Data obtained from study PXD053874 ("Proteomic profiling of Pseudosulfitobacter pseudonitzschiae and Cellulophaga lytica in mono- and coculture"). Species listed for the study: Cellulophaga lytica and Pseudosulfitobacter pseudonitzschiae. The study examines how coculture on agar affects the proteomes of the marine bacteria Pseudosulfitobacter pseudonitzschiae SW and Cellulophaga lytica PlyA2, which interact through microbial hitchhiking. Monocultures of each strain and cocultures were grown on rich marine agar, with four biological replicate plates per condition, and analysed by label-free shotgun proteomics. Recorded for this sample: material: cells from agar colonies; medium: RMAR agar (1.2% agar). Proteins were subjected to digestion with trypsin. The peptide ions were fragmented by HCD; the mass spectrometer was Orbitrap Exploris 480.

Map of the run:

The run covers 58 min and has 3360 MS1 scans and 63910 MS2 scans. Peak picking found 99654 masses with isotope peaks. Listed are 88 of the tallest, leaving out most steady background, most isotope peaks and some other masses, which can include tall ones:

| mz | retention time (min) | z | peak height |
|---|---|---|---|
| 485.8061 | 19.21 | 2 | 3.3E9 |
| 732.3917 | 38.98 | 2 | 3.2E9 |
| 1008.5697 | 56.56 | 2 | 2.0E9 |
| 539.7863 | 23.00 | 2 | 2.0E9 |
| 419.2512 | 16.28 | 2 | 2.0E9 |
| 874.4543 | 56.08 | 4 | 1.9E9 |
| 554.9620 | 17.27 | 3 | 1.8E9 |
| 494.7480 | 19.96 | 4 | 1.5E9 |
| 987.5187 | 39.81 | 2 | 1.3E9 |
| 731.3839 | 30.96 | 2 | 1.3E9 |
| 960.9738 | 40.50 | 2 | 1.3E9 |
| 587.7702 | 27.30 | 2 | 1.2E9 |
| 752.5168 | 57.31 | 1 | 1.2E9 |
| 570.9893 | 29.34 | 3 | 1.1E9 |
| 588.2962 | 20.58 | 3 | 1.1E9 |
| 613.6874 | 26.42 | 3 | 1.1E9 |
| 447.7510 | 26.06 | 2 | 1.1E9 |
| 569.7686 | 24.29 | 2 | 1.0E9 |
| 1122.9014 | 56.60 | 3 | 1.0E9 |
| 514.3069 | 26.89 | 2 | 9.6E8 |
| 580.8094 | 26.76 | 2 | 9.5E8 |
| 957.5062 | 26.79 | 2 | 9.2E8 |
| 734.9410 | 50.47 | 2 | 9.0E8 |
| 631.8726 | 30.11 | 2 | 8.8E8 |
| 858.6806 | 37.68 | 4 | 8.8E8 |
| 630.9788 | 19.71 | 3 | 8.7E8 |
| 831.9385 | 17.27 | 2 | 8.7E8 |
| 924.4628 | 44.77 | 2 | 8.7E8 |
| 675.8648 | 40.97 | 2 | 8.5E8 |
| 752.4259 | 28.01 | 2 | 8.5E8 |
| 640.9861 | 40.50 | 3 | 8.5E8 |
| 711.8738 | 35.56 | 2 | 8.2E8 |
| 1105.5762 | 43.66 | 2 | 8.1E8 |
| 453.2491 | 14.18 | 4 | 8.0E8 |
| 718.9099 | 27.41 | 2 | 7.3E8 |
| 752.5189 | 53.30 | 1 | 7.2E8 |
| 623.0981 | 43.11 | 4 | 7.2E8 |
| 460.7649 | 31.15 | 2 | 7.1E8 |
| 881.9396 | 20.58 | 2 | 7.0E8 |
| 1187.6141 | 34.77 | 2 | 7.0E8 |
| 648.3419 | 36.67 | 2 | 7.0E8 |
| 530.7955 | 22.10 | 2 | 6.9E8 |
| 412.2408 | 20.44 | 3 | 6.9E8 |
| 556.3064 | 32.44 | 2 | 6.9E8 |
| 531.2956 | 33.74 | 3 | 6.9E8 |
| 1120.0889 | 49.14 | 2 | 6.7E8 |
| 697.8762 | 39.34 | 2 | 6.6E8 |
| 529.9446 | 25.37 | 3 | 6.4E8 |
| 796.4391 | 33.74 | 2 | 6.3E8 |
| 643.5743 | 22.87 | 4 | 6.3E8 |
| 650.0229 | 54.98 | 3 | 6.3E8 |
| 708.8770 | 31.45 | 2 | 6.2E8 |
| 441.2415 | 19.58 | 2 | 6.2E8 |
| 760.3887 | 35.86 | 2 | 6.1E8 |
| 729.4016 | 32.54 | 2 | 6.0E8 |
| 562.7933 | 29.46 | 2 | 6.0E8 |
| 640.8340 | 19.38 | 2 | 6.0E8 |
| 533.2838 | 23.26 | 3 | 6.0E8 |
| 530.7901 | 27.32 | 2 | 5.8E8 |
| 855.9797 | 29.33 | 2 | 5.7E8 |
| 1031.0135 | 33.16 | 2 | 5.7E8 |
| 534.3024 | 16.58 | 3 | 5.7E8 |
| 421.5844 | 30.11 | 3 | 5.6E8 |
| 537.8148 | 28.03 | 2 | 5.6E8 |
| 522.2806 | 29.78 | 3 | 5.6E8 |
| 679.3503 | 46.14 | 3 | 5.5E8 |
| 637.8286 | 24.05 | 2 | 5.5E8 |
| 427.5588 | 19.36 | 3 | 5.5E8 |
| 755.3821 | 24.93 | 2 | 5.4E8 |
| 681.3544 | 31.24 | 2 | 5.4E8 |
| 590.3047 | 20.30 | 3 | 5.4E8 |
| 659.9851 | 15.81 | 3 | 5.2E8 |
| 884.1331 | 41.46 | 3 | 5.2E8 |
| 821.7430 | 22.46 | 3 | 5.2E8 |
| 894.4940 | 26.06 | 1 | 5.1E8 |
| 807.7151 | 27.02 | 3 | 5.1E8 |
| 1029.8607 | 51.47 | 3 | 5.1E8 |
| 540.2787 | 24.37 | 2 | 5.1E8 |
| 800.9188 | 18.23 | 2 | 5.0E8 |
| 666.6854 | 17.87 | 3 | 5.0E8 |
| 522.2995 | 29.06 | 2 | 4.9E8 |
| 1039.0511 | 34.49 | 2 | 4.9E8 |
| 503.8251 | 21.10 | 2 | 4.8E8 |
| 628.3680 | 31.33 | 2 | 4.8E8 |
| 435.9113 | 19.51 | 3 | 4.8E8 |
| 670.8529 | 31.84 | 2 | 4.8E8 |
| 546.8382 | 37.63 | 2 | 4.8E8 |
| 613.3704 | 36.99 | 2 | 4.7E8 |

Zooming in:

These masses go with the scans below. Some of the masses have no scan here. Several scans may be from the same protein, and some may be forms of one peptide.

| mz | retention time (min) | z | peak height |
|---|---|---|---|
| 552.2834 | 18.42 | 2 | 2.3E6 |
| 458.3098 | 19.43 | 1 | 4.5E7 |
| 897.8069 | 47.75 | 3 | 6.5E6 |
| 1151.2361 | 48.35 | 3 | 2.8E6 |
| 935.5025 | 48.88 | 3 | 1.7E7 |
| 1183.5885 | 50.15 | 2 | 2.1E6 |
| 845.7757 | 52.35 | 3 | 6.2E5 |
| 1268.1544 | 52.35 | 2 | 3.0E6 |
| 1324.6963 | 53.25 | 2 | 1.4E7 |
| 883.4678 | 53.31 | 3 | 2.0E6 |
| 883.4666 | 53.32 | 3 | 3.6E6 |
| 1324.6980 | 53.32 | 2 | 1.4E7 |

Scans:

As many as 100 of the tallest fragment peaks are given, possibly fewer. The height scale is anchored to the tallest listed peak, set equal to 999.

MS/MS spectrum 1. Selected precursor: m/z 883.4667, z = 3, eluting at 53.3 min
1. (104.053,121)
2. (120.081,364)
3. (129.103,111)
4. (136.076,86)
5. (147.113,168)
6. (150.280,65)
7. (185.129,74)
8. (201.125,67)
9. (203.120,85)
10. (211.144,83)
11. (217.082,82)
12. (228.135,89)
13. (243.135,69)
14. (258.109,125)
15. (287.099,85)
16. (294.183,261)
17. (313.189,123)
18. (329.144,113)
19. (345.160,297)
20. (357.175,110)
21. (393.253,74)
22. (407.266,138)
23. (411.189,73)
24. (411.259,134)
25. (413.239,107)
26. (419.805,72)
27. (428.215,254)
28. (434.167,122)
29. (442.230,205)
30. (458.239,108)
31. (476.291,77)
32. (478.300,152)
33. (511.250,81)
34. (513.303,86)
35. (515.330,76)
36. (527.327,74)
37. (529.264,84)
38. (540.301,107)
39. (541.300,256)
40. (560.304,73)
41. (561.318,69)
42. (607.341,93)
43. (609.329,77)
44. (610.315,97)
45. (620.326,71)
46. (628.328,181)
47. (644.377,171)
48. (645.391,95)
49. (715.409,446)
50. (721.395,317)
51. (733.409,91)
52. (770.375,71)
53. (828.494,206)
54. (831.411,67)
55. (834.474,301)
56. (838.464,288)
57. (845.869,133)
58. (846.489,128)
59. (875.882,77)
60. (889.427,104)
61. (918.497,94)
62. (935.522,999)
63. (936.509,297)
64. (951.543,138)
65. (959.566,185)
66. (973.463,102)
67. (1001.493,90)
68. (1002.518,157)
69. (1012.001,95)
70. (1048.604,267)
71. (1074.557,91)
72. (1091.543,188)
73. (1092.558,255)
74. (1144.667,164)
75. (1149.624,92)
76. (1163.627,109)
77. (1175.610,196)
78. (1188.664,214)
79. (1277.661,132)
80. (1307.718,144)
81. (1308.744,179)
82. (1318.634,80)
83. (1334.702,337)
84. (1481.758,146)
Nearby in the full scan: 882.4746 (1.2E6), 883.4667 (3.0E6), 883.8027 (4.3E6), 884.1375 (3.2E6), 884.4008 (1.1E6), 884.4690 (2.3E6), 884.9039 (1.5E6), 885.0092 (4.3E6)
Matches:
* IAQEVSPLLSEFGNDITLNEALFK	confident
Protein: Oligopeptidase A (Celly_2107, F0REF3)
Explained peaks: imm(F) = 120.08; y1-H2O = 129.10; y1 = 147.11; b2 = 185.13; internal-LS = 201.13; internal-PL = 211.14; internal-SE = 217.08; internal-LN = 228.14; internal-QE = 258.11; internal-GND = 287.10; y2 = 294.18; b3 = 313.19; internal-AQE = 329.14; internal-QEV = 357.18; y3 = 407.27; internal-SPLL = 411.26; internal-AQEV = 428.22; internal-FGND = 434.17; b4 = 442.23; y4 = 478.30; a5 = 513.30; internal-PLLSE = 540.30; b5 = 541.30; y5 = 607.34; b6-H2O = 610.32; b6 = 628.33; y6 = 721.40; y7 = 834.47; b8 = 838.46; y8-NH3 = 918.50; y8 = 935.52; b9 = 951.54; y18-NH3 2+ = 1002.52; y9 = 1048.60; b11-H2O = 1149.62; y10 = 1163.63; y11 = 1277.66; y12 = 1334.70; y13 = 1481.76
Further peaks fit a co-eluting peptide: MVNLYNALLLAESVSK, charge 2, m/z 882.98; its peaks: b3 = 345.16; y6 = 620.33; y7 = 733.41; y8 = 846.49; y12 = 1307.72

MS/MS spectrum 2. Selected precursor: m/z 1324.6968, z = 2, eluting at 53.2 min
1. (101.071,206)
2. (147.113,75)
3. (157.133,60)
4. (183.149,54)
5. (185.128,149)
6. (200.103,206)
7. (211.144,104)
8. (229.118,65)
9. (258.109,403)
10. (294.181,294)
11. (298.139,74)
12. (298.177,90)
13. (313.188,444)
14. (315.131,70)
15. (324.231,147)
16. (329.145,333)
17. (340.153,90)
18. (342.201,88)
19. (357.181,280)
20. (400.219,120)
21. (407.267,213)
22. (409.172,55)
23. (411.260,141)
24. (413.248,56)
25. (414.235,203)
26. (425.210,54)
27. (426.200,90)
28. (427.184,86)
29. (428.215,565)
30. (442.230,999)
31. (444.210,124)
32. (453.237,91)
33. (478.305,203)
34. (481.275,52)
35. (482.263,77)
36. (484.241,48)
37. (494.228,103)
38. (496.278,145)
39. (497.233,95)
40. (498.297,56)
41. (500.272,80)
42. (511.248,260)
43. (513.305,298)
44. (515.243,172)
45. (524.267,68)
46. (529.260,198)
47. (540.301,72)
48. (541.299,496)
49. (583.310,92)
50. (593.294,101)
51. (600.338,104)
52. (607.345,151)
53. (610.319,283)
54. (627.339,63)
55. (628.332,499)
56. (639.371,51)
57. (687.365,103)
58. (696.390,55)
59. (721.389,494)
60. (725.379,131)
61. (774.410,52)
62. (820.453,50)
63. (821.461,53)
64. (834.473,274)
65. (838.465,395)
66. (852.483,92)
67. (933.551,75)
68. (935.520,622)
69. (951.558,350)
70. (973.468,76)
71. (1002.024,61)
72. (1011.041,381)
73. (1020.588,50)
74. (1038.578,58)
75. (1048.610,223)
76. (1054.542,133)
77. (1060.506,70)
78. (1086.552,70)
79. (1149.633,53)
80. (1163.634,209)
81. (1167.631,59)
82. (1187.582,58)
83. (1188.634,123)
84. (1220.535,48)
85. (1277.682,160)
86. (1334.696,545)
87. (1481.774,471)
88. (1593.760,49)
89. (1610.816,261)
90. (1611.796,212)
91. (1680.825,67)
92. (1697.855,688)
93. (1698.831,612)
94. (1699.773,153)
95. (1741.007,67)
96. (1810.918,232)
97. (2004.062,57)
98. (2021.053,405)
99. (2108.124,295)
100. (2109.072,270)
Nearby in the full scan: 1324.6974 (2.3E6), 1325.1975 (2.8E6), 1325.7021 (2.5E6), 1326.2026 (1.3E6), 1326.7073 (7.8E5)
Same neutral mass as scan 1, at another charge and at about the same time. Recurring here: that scan's y6, y7, y8, y9, y10, y11, y12 and y13.
Matches:
* IAQEVSPLLSEFGNDITLNEALFK	confident
Protein: Oligopeptidase A (Celly_2107, F0REF3)
Explained peaks: imm(Q) = 101.07; y1 = 147.11; a2 = 157.13; internal-PL-CO = 183.15; b2 = 185.13; internal-AQ = 200.10; internal-PL = 211.14; internal-EV = 229.12; internal-QE = 258.11; y2 = 294.18; internal-SPL = 298.18; b3 = 313.19; internal-NEA = 315.13; internal-PLL = 324.23; internal-AQE = 329.15; internal-QEV = 357.18; y3 = 407.27; internal-SPLL = 411.26; a4 = 414.24; b4-NH3 = 425.21; internal-AQEV = 428.22; b4 = 442.23; internal-QEVS = 444.21; y4 = 478.31; a5 = 513.31; b5-NH3 = 524.27; internal-PLLSE = 540.30; b5 = 541.30; a6 = 600.34; y5 = 607.35; b6-H2O = 610.32; b6 = 628.33; y6 = 721.39; b7 = 725.38; b8-H2O = 820.45; b8-H2O 13C = 821.46; y7 = 834.47; b8 = 838.47; b9-H2O = 933.55; y8 = 935.52; b9 = 951.56; y18-H2O 2+ = 1002.02; y18 2+ = 1011.04; b10-H2O = 1020.59; b10 = 1038.58; y9 = 1048.61; y19 2+ = 1054.54; b11-H2O = 1149.63; y10 = 1163.63; b11 = 1167.63; y11 = 1277.68; y12 = 1334.70; y13 = 1481.77; y14-NH3 = 1593.76; y14 = 1610.82; y15-NH3 = 1680.83; y15 = 1697.86; y16 = 1810.92; y18-NH3 = 2004.06; y18 = 2021.05; y19 = 2108.12

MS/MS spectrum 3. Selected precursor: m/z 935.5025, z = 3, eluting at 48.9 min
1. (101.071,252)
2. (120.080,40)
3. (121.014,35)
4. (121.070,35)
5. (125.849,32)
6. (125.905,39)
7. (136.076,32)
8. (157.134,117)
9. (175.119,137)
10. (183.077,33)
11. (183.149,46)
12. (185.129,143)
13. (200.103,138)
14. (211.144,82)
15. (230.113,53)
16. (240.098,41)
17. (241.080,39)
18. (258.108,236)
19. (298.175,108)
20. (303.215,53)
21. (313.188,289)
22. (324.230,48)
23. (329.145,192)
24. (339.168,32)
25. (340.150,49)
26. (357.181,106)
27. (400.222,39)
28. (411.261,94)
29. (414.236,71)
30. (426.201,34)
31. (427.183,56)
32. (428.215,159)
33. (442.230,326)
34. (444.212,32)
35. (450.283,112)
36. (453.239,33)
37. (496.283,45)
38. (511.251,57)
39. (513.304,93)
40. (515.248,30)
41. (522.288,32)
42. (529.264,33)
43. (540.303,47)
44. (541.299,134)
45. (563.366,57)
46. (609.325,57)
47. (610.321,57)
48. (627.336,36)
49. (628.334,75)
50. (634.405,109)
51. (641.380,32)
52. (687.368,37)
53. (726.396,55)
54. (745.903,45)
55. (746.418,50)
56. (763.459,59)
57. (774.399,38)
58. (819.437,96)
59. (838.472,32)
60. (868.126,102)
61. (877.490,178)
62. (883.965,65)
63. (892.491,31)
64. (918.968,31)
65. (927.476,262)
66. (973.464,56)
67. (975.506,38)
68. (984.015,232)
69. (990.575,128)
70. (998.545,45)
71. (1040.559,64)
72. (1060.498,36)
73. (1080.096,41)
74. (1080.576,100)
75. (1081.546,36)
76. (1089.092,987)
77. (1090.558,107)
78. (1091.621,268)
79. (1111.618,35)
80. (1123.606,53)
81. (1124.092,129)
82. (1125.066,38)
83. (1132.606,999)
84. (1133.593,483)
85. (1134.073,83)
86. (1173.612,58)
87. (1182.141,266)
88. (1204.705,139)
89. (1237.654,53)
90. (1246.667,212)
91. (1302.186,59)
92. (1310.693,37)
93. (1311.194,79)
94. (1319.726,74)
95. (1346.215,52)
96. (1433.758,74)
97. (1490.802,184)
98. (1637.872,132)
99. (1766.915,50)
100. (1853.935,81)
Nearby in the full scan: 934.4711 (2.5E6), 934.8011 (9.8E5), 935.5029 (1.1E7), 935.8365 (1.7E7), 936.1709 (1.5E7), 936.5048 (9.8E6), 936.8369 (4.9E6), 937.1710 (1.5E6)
Relative to scan 2, this peptide measures about 156.11 Da heavier. Shared peaks include scan 2's b2, b3, b4, b5, b6 and b8. Shifted by that mass: scan 2's y1 to 303.22 (y2 here), y2 to 450.28 (y3 here), y3 to 563.37 (y4 here), y4 to 634.41 (y5 here), y6 to 877.49 (y7 here).
Matches:
* IAQEVSPLLSEFGNDITLNEALFKR	confident
Protein: Oligopeptidase A (Celly_2107, F0REF3)
Explained peaks: imm(Q) = 101.07; imm(F) = 120.08; a2 = 157.13; y1 = 175.12; internal-PL-CO = 183.15; b2 = 185.13; internal-AQ = 200.10; internal-PL = 211.14; internal-QE-CO = 230.11; internal-QE-H2O = 240.10; internal-QE = 258.11; internal-SPL = 298.18; y2 = 303.22; b3 = 313.19; internal-PLL = 324.23; internal-AQE = 329.15; internal-SPLL = 411.26; a4 = 414.24; internal-AQEV = 428.22; b4 = 442.23; internal-QEVS = 444.21; y3 = 450.28; a5 = 513.30; internal-PLLSE = 540.30; b5 = 541.30; y4 = 563.37; b6-H2O = 610.32; b6 = 628.33; y5 = 634.41; internal-PLLSEF = 687.37; y13 2+ = 745.90; y6-NH3 = 746.42; y14 2+ = 819.44; b8 = 838.47; y7 = 877.49; y15 2+ = 883.97; y16-NH3 2+ = 918.97; y16 2+ = 927.48; y17-NH3 2+ = 975.51; y17 2+ = 984.02; y8 = 990.58; y18 2+ = 1040.56; y19-NH3 2+ = 1080.58; y19 2+ = 1089.09; y9 = 1091.62; y20-H2O 2+ = 1123.61; y20-NH3 2+ = 1124.09; y20 2+ = 1132.61; y21-NH3 2+ = 1173.61; y21 2+ = 1182.14; y10 = 1204.71; y22-H2O 2+ = 1237.65; y22 2+ = 1246.67; y23-NH3 2+ = 1302.19; y23 2+ = 1310.69; y23 2+ 13C = 1311.19; y11 = 1319.73; y24 2+ = 1346.22; y12 = 1433.76; y13 = 1490.80; y14 = 1637.87; y15 = 1766.92; y16 = 1853.94

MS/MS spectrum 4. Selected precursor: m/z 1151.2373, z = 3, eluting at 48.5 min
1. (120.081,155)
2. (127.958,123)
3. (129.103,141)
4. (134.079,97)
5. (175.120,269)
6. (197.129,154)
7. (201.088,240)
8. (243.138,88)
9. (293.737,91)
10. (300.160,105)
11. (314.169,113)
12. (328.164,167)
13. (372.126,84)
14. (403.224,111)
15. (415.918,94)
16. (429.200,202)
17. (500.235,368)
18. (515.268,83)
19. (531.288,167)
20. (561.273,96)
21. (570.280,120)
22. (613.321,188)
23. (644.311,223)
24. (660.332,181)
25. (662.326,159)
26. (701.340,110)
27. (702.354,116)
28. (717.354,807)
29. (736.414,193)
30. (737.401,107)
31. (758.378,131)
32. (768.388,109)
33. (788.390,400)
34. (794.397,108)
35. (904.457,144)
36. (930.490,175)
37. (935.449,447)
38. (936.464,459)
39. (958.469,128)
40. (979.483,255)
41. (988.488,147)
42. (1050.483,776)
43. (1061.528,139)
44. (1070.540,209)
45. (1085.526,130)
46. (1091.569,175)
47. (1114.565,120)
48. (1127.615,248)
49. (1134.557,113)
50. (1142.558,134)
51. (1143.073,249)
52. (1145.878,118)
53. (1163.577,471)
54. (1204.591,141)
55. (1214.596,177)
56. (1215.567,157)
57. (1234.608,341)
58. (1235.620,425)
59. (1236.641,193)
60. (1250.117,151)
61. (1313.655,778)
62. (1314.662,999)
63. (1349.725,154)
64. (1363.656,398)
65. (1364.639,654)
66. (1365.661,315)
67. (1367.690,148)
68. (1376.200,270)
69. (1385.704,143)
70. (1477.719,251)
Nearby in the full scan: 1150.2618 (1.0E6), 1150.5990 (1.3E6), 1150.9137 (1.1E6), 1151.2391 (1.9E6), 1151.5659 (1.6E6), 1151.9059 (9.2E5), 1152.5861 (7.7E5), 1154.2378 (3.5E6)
Matches:
* AEIDAITENKEVPTFTNTIEALDFAGQ(+0.98)QLDR with an M+1 precursor	fairly confident
Protein: Oligopeptidase A (Celly_2107, F0REF3)
Explained peaks: imm(F) = 120.08; y1 = 175.12; internal-VP = 197.13; b2 = 201.09; b3 = 314.17; y3 = 403.22; b4 = 429.20; b5 = 500.24; y4 = 531.29; b6 = 613.32; y5 = 660.33; y6 = 717.35; y7 = 788.39; y8 = 935.45; b18-NH3 2+ = 979.48; y9 = 1050.48; b10 = 1085.53; y10 = 1163.58; b11 = 1214.60; y11 = 1234.61; y11 13C = 1235.62; b23-NH3 2+ = 1250.12; b12 = 1313.66; b12 13C = 1314.66; y12 = 1363.66; b25 2+ = 1367.69

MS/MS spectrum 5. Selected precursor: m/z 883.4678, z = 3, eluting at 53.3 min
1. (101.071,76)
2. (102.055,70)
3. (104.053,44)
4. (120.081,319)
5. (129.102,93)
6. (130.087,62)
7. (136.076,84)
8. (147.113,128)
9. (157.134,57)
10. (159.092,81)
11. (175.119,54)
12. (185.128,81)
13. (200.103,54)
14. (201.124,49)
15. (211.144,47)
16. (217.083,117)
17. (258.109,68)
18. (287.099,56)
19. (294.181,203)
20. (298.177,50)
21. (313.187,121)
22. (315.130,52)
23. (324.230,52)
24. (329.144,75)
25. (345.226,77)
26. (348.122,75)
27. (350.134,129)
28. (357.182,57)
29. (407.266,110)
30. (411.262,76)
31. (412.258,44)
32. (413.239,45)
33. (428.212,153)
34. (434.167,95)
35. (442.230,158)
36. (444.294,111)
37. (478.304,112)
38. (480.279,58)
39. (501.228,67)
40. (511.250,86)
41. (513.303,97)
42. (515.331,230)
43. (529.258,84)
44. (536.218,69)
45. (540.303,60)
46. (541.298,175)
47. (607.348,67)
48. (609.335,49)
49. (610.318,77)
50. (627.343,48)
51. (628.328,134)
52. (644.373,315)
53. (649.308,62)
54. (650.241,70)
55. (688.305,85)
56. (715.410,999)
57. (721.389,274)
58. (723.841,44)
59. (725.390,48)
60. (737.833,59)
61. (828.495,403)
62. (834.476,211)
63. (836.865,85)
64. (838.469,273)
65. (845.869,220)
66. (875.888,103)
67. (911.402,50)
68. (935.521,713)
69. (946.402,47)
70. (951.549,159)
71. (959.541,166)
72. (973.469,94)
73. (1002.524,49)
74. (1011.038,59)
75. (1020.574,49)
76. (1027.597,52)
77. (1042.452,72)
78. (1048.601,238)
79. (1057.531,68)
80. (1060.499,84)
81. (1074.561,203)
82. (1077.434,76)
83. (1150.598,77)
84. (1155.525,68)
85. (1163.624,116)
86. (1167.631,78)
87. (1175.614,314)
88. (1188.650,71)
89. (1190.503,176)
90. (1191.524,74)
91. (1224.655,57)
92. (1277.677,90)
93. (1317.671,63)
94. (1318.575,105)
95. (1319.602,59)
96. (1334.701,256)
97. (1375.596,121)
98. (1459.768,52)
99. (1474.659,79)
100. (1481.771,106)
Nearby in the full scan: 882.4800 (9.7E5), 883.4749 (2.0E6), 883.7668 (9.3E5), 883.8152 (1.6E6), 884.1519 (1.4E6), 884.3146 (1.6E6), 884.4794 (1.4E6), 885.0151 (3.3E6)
Same neutral mass as scan 2, at another charge and at about the same time. The peaks in common include that scan's y7, y8, y9, y10, y11, y12, y13 and y18 2+.
Matches:
* IAQEVSPLLSEFGNDITLNEALFK	confident
Protein: Oligopeptidase A (Celly_2107, F0REF3)
Explained peaks: imm(Q) = 101.07; imm(E) = 102.06; imm(F) = 120.08; y1-H2O = 129.10; y1-NH3 = 130.09; y1 = 147.11; a2 = 157.13; b2 = 185.13; internal-GND = 287.10; y2 = 294.18; internal-SPL = 298.18; b3 = 313.19; internal-NEA = 315.13; internal-PLL = 324.23; internal-AQE = 329.14; y3 = 407.27; internal-SPLL = 411.26; internal-AQEV = 428.21; internal-FGND = 434.17; b4 = 442.23; y4 = 478.30; a5 = 513.30; internal-PLLSE = 540.30; b5 = 541.30; y5 = 607.35; b6-H2O = 610.32; b6 = 628.33; y6 = 721.39; b7 = 725.39; y7 = 834.48; b8 = 838.47; y8 = 935.52; b9 = 951.55; y18-NH3 2+ = 1002.52; y18 2+ = 1011.04; b10-H2O = 1020.57; y9 = 1048.60; b11-NH3 = 1150.60; y10 = 1163.62; b11 = 1167.63; y11 = 1277.68; y12-NH3 = 1317.67; y12 = 1334.70; y13 = 1481.77

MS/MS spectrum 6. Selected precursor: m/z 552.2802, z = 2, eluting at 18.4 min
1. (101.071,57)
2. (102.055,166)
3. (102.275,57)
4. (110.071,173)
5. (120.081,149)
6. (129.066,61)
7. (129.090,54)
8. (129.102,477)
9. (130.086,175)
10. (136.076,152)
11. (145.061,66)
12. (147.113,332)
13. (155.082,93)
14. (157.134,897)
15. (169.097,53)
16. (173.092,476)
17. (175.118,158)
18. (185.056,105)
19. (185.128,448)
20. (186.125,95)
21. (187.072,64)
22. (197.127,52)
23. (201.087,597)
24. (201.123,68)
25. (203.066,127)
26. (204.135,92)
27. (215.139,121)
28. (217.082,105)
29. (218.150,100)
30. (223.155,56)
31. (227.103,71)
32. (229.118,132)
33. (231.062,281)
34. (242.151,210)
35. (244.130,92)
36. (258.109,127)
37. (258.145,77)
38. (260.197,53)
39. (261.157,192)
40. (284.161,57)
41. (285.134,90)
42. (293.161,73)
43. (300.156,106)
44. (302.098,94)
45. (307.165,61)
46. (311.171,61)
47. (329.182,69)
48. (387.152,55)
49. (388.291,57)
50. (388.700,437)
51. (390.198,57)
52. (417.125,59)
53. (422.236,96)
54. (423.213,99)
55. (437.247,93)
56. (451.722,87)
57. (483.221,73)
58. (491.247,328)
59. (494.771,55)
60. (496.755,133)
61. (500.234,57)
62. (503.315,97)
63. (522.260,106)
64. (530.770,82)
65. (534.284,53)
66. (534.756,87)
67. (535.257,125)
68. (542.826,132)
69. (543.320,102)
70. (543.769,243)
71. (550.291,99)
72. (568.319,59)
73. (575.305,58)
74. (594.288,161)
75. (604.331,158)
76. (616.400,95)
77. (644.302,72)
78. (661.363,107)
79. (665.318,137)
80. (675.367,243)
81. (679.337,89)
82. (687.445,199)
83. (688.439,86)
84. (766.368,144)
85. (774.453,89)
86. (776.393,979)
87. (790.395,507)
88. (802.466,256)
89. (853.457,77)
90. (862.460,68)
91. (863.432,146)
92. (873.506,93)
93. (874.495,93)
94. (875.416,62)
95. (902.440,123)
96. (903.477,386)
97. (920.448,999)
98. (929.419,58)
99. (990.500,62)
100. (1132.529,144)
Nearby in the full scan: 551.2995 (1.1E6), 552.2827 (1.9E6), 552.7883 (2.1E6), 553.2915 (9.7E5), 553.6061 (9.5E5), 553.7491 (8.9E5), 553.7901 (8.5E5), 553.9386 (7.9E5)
Matches:
* AEIDAITENK	fairly confident
Protein: Oligopeptidase A (Celly_2107, F0REF3)
Explained peaks: imm(E) = 102.06; y1-H2O = 129.10; y1-NH3 = 130.09; y1 = 147.11; a2 = 173.09; b2 = 201.09; y2-NH3 = 244.13; y2 = 261.16; internal-IDA = 300.16; y6-H2O 2+ = 329.18; y3 = 390.20; y4 = 491.25; b5 = 500.23; parent-NH3 2+ = 543.77; y5 = 604.33; y6 = 675.37; y7 = 790.40; y8 = 903.48

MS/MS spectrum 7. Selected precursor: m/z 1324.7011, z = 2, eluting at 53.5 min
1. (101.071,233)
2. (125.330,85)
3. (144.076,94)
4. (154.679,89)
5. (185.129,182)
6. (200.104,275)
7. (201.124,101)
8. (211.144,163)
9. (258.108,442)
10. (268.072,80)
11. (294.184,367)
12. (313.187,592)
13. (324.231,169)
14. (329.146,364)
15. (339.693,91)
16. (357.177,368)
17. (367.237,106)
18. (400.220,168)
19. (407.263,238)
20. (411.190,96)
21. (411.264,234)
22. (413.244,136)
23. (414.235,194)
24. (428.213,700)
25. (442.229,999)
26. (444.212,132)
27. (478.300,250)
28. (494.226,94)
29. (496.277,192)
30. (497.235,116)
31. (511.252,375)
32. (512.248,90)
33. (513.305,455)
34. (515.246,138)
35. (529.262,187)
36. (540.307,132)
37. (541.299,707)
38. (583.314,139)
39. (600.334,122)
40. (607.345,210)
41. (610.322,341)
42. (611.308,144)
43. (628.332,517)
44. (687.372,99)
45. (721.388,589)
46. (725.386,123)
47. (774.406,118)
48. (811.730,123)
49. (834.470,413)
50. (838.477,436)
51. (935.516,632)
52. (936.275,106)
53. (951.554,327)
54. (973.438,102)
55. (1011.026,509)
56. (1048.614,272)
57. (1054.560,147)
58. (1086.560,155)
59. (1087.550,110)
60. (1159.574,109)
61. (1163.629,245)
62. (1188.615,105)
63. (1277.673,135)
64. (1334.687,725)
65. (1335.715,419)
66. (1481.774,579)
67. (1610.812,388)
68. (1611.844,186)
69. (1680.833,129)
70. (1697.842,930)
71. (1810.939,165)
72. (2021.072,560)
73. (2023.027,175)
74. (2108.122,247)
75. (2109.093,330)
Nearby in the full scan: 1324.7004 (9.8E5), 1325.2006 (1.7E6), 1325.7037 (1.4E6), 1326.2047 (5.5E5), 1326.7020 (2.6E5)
The same neutral mass as scan 5, at another charge and at about the same time. Recurring here: that scan's y7, y8, y9, y10, y11, y12, y13 and y18 2+.
Matches:
* IAQEVSPLLSEFGNDITLNEALFK	confident
Protein: Oligopeptidase A (Celly_2107, F0REF3)
Explained peaks: imm(Q) = 101.07; b2 = 185.13; internal-AQ = 200.10; internal-LS = 201.12; internal-PL = 211.14; internal-QE = 258.11; y2 = 294.18; b3 = 313.19; internal-PLL = 324.23; internal-AQE = 329.15; internal-QEV = 357.18; y3 = 407.26; internal-SPLL = 411.26; a4 = 414.24; internal-AQEV = 428.21; b4 = 442.23; internal-QEVS = 444.21; y4 = 478.30; a5 = 513.31; internal-PLLSE = 540.31; b5 = 541.30; a6 = 600.33; y5 = 607.35; b6-H2O = 610.32; b6-NH3 = 611.31; b6 = 628.33; internal-PLLSEF = 687.37; y6 = 721.39; b7 = 725.39; y7 = 834.47; b8 = 838.48; y8 = 935.52; b9 = 951.55; y18 2+ = 1011.03; y9 = 1048.61; y19 2+ = 1054.56; y10 = 1163.63; y11 = 1277.67; y12 = 1334.69; y13 = 1481.77; y14 = 1610.81; y15-NH3 = 1680.83; y15 = 1697.84; y16 = 1810.94; y18 = 2021.07; y19 = 2108.12

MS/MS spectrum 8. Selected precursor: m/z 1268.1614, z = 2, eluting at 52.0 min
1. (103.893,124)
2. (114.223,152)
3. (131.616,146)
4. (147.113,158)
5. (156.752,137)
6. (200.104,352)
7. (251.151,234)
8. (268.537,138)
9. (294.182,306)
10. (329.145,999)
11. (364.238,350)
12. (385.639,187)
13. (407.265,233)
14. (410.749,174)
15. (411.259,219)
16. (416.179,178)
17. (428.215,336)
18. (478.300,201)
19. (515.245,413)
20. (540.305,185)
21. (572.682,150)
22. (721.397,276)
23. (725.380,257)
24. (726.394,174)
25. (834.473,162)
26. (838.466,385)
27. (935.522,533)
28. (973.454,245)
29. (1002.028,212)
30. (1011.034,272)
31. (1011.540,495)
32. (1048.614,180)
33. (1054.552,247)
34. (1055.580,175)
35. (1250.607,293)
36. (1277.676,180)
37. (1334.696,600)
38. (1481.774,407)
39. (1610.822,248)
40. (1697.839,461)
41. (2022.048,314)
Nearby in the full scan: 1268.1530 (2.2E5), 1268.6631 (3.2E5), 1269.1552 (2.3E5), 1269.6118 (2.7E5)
Against scan 1, the neutral mass is about 113.07 Da lighter. Shared peaks include scan 1's y4, y6, y7, y8, y9, y11, y12 and y13. Moved by the same mass: that scan's b6 to 515.25 (b5 here), b8 to 725.38 (b7 here), b9 to 838.47 (b8 here).
Matches:
* AQEVSPLLSEFGNDITLNEALFK	confident
Protein: Oligopeptidase A (Celly_2107, F0REF3)
Explained peaks: y1 = 147.11; b2 = 200.10; y2 = 294.18; b3 = 329.15; y3 = 407.27; internal-SPLL = 411.26; b4 = 428.22; y4 = 478.30; b5 = 515.25; internal-PLLSE = 540.31; y6 = 721.40; b7 = 725.38; y7 = 834.47; b8 = 838.47; y8 = 935.52; y18-H2O 2+ = 1002.03; y18 2+ = 1011.03; y18 2+ 13C = 1011.54; y9 = 1048.61; b10 = 1054.55; y11 = 1277.68; y12 = 1334.70; y13 = 1481.77; y14 = 1610.82; y15 = 1697.84

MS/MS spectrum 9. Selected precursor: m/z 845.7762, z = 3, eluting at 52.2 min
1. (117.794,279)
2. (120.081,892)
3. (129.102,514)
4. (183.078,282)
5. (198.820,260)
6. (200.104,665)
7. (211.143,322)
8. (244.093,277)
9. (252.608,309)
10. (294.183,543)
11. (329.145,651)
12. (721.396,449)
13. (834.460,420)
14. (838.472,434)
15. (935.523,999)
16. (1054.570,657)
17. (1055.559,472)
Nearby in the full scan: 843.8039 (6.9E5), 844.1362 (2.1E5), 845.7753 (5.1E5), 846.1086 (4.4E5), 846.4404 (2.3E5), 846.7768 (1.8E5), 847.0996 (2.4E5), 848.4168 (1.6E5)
Same neutral mass as scan 8, at another charge and at about the same time. The peaks in common include that scan's b2, b3, b8, y2, y6 and y8.
Matches:
* AQEVSPLLSEFGNDITLNEALFK	fairly confident
Protein: Oligopeptidase A (Celly_2107, F0REF3)
Explained peaks: imm(F) = 120.08; y1-H2O = 129.10; b2-NH3 = 183.08; b2 = 200.10; internal-NE = 244.09; y2 = 294.18; b3 = 329.15; y6 = 721.40; b8 = 838.47; y8 = 935.52

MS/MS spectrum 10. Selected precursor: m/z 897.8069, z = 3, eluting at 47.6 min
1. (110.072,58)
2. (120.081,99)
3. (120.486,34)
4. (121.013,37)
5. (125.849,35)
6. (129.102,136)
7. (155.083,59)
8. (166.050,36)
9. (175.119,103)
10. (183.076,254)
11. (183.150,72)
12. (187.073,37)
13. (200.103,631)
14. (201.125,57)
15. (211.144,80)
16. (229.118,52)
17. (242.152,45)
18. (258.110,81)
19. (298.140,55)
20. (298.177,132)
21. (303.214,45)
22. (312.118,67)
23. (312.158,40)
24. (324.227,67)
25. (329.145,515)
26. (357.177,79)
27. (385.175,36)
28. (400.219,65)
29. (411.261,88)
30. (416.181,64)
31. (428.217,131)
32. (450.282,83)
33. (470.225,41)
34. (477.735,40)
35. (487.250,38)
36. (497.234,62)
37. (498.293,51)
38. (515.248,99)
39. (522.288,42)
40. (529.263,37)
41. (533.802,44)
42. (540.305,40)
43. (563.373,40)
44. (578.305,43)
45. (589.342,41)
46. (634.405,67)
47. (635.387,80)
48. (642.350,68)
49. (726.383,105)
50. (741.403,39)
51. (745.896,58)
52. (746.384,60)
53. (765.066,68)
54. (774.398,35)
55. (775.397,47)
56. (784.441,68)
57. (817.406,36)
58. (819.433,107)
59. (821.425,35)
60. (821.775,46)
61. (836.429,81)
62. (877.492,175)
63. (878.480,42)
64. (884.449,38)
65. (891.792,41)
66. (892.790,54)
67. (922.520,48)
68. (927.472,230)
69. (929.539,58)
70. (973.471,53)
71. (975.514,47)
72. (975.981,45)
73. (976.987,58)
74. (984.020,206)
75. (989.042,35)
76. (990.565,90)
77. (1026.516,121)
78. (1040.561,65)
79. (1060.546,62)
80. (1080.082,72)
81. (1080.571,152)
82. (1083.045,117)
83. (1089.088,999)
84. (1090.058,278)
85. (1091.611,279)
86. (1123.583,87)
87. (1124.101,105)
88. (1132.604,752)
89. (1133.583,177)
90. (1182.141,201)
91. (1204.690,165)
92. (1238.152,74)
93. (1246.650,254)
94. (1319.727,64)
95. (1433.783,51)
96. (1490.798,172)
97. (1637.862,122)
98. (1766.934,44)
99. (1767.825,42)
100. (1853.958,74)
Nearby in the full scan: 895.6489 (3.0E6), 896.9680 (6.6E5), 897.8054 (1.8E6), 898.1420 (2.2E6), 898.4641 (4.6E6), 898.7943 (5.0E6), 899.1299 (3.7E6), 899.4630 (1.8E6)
Compared with scan 3, this peptide measures about 113.09 Da lighter. The peaks in common include that scan's y16, y16 2+, y17 2+, y18 2+, y19 2+, y20 2+, y21 2+ and y22 2+. Shifted by that mass: scan 3's b3 to 200.10 (b2 here), b4 to 329.15 (b3 here), b5 to 428.22 (b4 here), b6 to 515.25 (b5 here).
Matches:
* AQEVSPLLSEFGNDITLNEALFKR	confident
Protein: Oligopeptidase A (Celly_2107, F0REF3)
Explained peaks: imm(F) = 120.08; y1 = 175.12; b2-NH3 = 183.08; internal-PL-CO = 183.15; b2 = 200.10; internal-LS = 201.13; internal-PL = 211.14; internal-EV = 229.12; internal-QE = 258.11; internal-SPL = 298.18; y2 = 303.21; b3-NH3 = 312.12; internal-PLL = 324.23; b3 = 329.15; internal-QEV = 357.18; a4 = 400.22; internal-SPLL = 411.26; b4 = 428.22; y3 = 450.28; a5 = 487.25; b5-H2O = 497.23; b5 = 515.25; internal-PLLSE = 540.31; y4 = 563.37; y5 = 634.41; y13 2+ = 745.90; y14 2+ = 819.43; b8-NH3 = 821.43; y7 = 877.49; parent-H2O 3+ = 891.79; y16 2+ = 927.47; y17-NH3 2+ = 975.51; y17 2+ = 984.02; y8 = 990.57; y18 2+ = 1040.56; y19-H2O 2+ = 1080.08; y19-NH3 2+ = 1080.57; y19 2+ = 1089.09; y9 = 1091.61; y20-H2O 2+ = 1123.58; y20-NH3 2+ = 1124.10; y20 2+ = 1132.60; y21 2+ = 1182.14; y10 = 1204.69; y22-NH3 2+ = 1238.15; y22 2+ = 1246.65; y11 = 1319.73; y12 = 1433.78; y13 = 1490.80; y14 = 1637.86; y15 = 1766.93; y16 = 1853.96

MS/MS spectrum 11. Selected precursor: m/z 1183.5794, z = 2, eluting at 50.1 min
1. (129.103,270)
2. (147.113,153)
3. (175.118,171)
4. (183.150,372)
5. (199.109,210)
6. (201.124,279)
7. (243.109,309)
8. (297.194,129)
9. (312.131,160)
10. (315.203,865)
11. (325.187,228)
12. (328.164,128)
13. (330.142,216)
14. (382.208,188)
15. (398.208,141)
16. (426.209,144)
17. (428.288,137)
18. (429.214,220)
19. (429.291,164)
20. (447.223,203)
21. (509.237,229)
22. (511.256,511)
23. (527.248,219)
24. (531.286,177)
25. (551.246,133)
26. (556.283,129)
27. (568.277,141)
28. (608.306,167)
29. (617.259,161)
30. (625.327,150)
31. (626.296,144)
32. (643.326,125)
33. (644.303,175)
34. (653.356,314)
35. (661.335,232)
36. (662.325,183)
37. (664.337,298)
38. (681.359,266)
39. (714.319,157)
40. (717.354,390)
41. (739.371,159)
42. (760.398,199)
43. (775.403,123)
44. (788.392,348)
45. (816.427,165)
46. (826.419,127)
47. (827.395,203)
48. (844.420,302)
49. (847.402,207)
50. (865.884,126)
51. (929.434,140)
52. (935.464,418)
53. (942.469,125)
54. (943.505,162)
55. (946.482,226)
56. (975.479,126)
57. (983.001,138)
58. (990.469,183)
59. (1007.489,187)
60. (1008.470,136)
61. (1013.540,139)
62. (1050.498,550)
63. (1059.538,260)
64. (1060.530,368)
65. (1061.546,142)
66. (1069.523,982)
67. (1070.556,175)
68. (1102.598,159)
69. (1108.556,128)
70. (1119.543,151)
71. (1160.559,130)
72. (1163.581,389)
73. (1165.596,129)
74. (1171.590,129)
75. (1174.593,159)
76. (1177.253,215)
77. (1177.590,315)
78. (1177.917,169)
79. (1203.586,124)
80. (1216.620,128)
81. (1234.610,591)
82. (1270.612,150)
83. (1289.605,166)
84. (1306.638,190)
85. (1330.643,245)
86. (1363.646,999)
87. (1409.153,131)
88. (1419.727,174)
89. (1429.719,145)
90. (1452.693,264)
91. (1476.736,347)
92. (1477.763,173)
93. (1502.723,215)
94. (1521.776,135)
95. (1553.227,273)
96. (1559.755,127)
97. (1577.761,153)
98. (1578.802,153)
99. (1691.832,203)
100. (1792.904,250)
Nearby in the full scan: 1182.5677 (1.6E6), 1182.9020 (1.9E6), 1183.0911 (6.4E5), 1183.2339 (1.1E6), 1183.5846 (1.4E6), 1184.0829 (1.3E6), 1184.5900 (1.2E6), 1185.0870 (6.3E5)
Matches:
* EVPTFTNTIEALDFAGQ(+0.98)QLDR	fairly confident
* EVPTFTNTIEALDFAGQQ(+0.98)LDR	doubtful
Localization is not certain.
Protein: Oligopeptidase A (Celly_2107, F0REF3)
Explained peaks under the best match: y1 = 175.12; a2 = 201.12; internal-PTFT = 447.22; y4 = 531.29; b5-H2O = 556.28; y6 = 717.35; y7 = 788.39; y8 = 935.46; y9 = 1050.50; y19-H2O 2+ = 1060.53; y19 2+ = 1069.52; y10 = 1163.58; parent-H2O 2+ = 1174.59; b11 = 1203.59; y11 = 1234.61; y12 = 1363.65; y13 = 1476.74; y14-H2O = 1559.76; y14 = 1577.76; y15 = 1691.83; y16 = 1792.90

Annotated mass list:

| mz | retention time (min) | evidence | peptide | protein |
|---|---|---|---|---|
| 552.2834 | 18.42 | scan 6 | AEIDAITENK | Oligopeptidase A (F0REF3) |
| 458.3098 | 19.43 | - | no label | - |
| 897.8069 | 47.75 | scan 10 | AQEVSPLLSEFGNDITLNEALFKR | Oligopeptidase A (F0REF3) |
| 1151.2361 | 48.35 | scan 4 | AEIDAITENKEVPTFTNTIEALDFAGQ(+0.98)QLDR with an M+1 precursor | Oligopeptidase A (F0REF3) |
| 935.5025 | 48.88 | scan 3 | IAQEVSPLLSEFGNDITLNEALFKR | Oligopeptidase A (F0REF3) |
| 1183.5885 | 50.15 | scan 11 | EVPTFTNTIEALDFAGQ(+0.98)QLDR (site uncertain) | Oligopeptidase A (F0REF3) |
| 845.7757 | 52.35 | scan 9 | AQEVSPLLSEFGNDITLNEALFK | Oligopeptidase A (F0REF3) |
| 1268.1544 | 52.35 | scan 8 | AQEVSPLLSEFGNDITLNEALFK | Oligopeptidase A (F0REF3) |
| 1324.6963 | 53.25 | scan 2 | IAQEVSPLLSEFGNDITLNEALFK | Oligopeptidase A (F0REF3) |
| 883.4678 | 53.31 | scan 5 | IAQEVSPLLSEFGNDITLNEALFK | Oligopeptidase A (F0REF3) |
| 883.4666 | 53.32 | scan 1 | IAQEVSPLLSEFGNDITLNEALFK | Oligopeptidase A (F0REF3) |
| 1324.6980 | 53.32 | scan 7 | IAQEVSPLLSEFGNDITLNEALFK | Oligopeptidase A (F0REF3) |

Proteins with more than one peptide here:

- Scans 1, 2, 3, 4, 5, 6, 7, 8, 9, 10 and 11: 7 peptides of Oligopeptidase A (Celly_2107, F0REF3). These scans cover residues 34-64 and 84-108 of its 671 residues.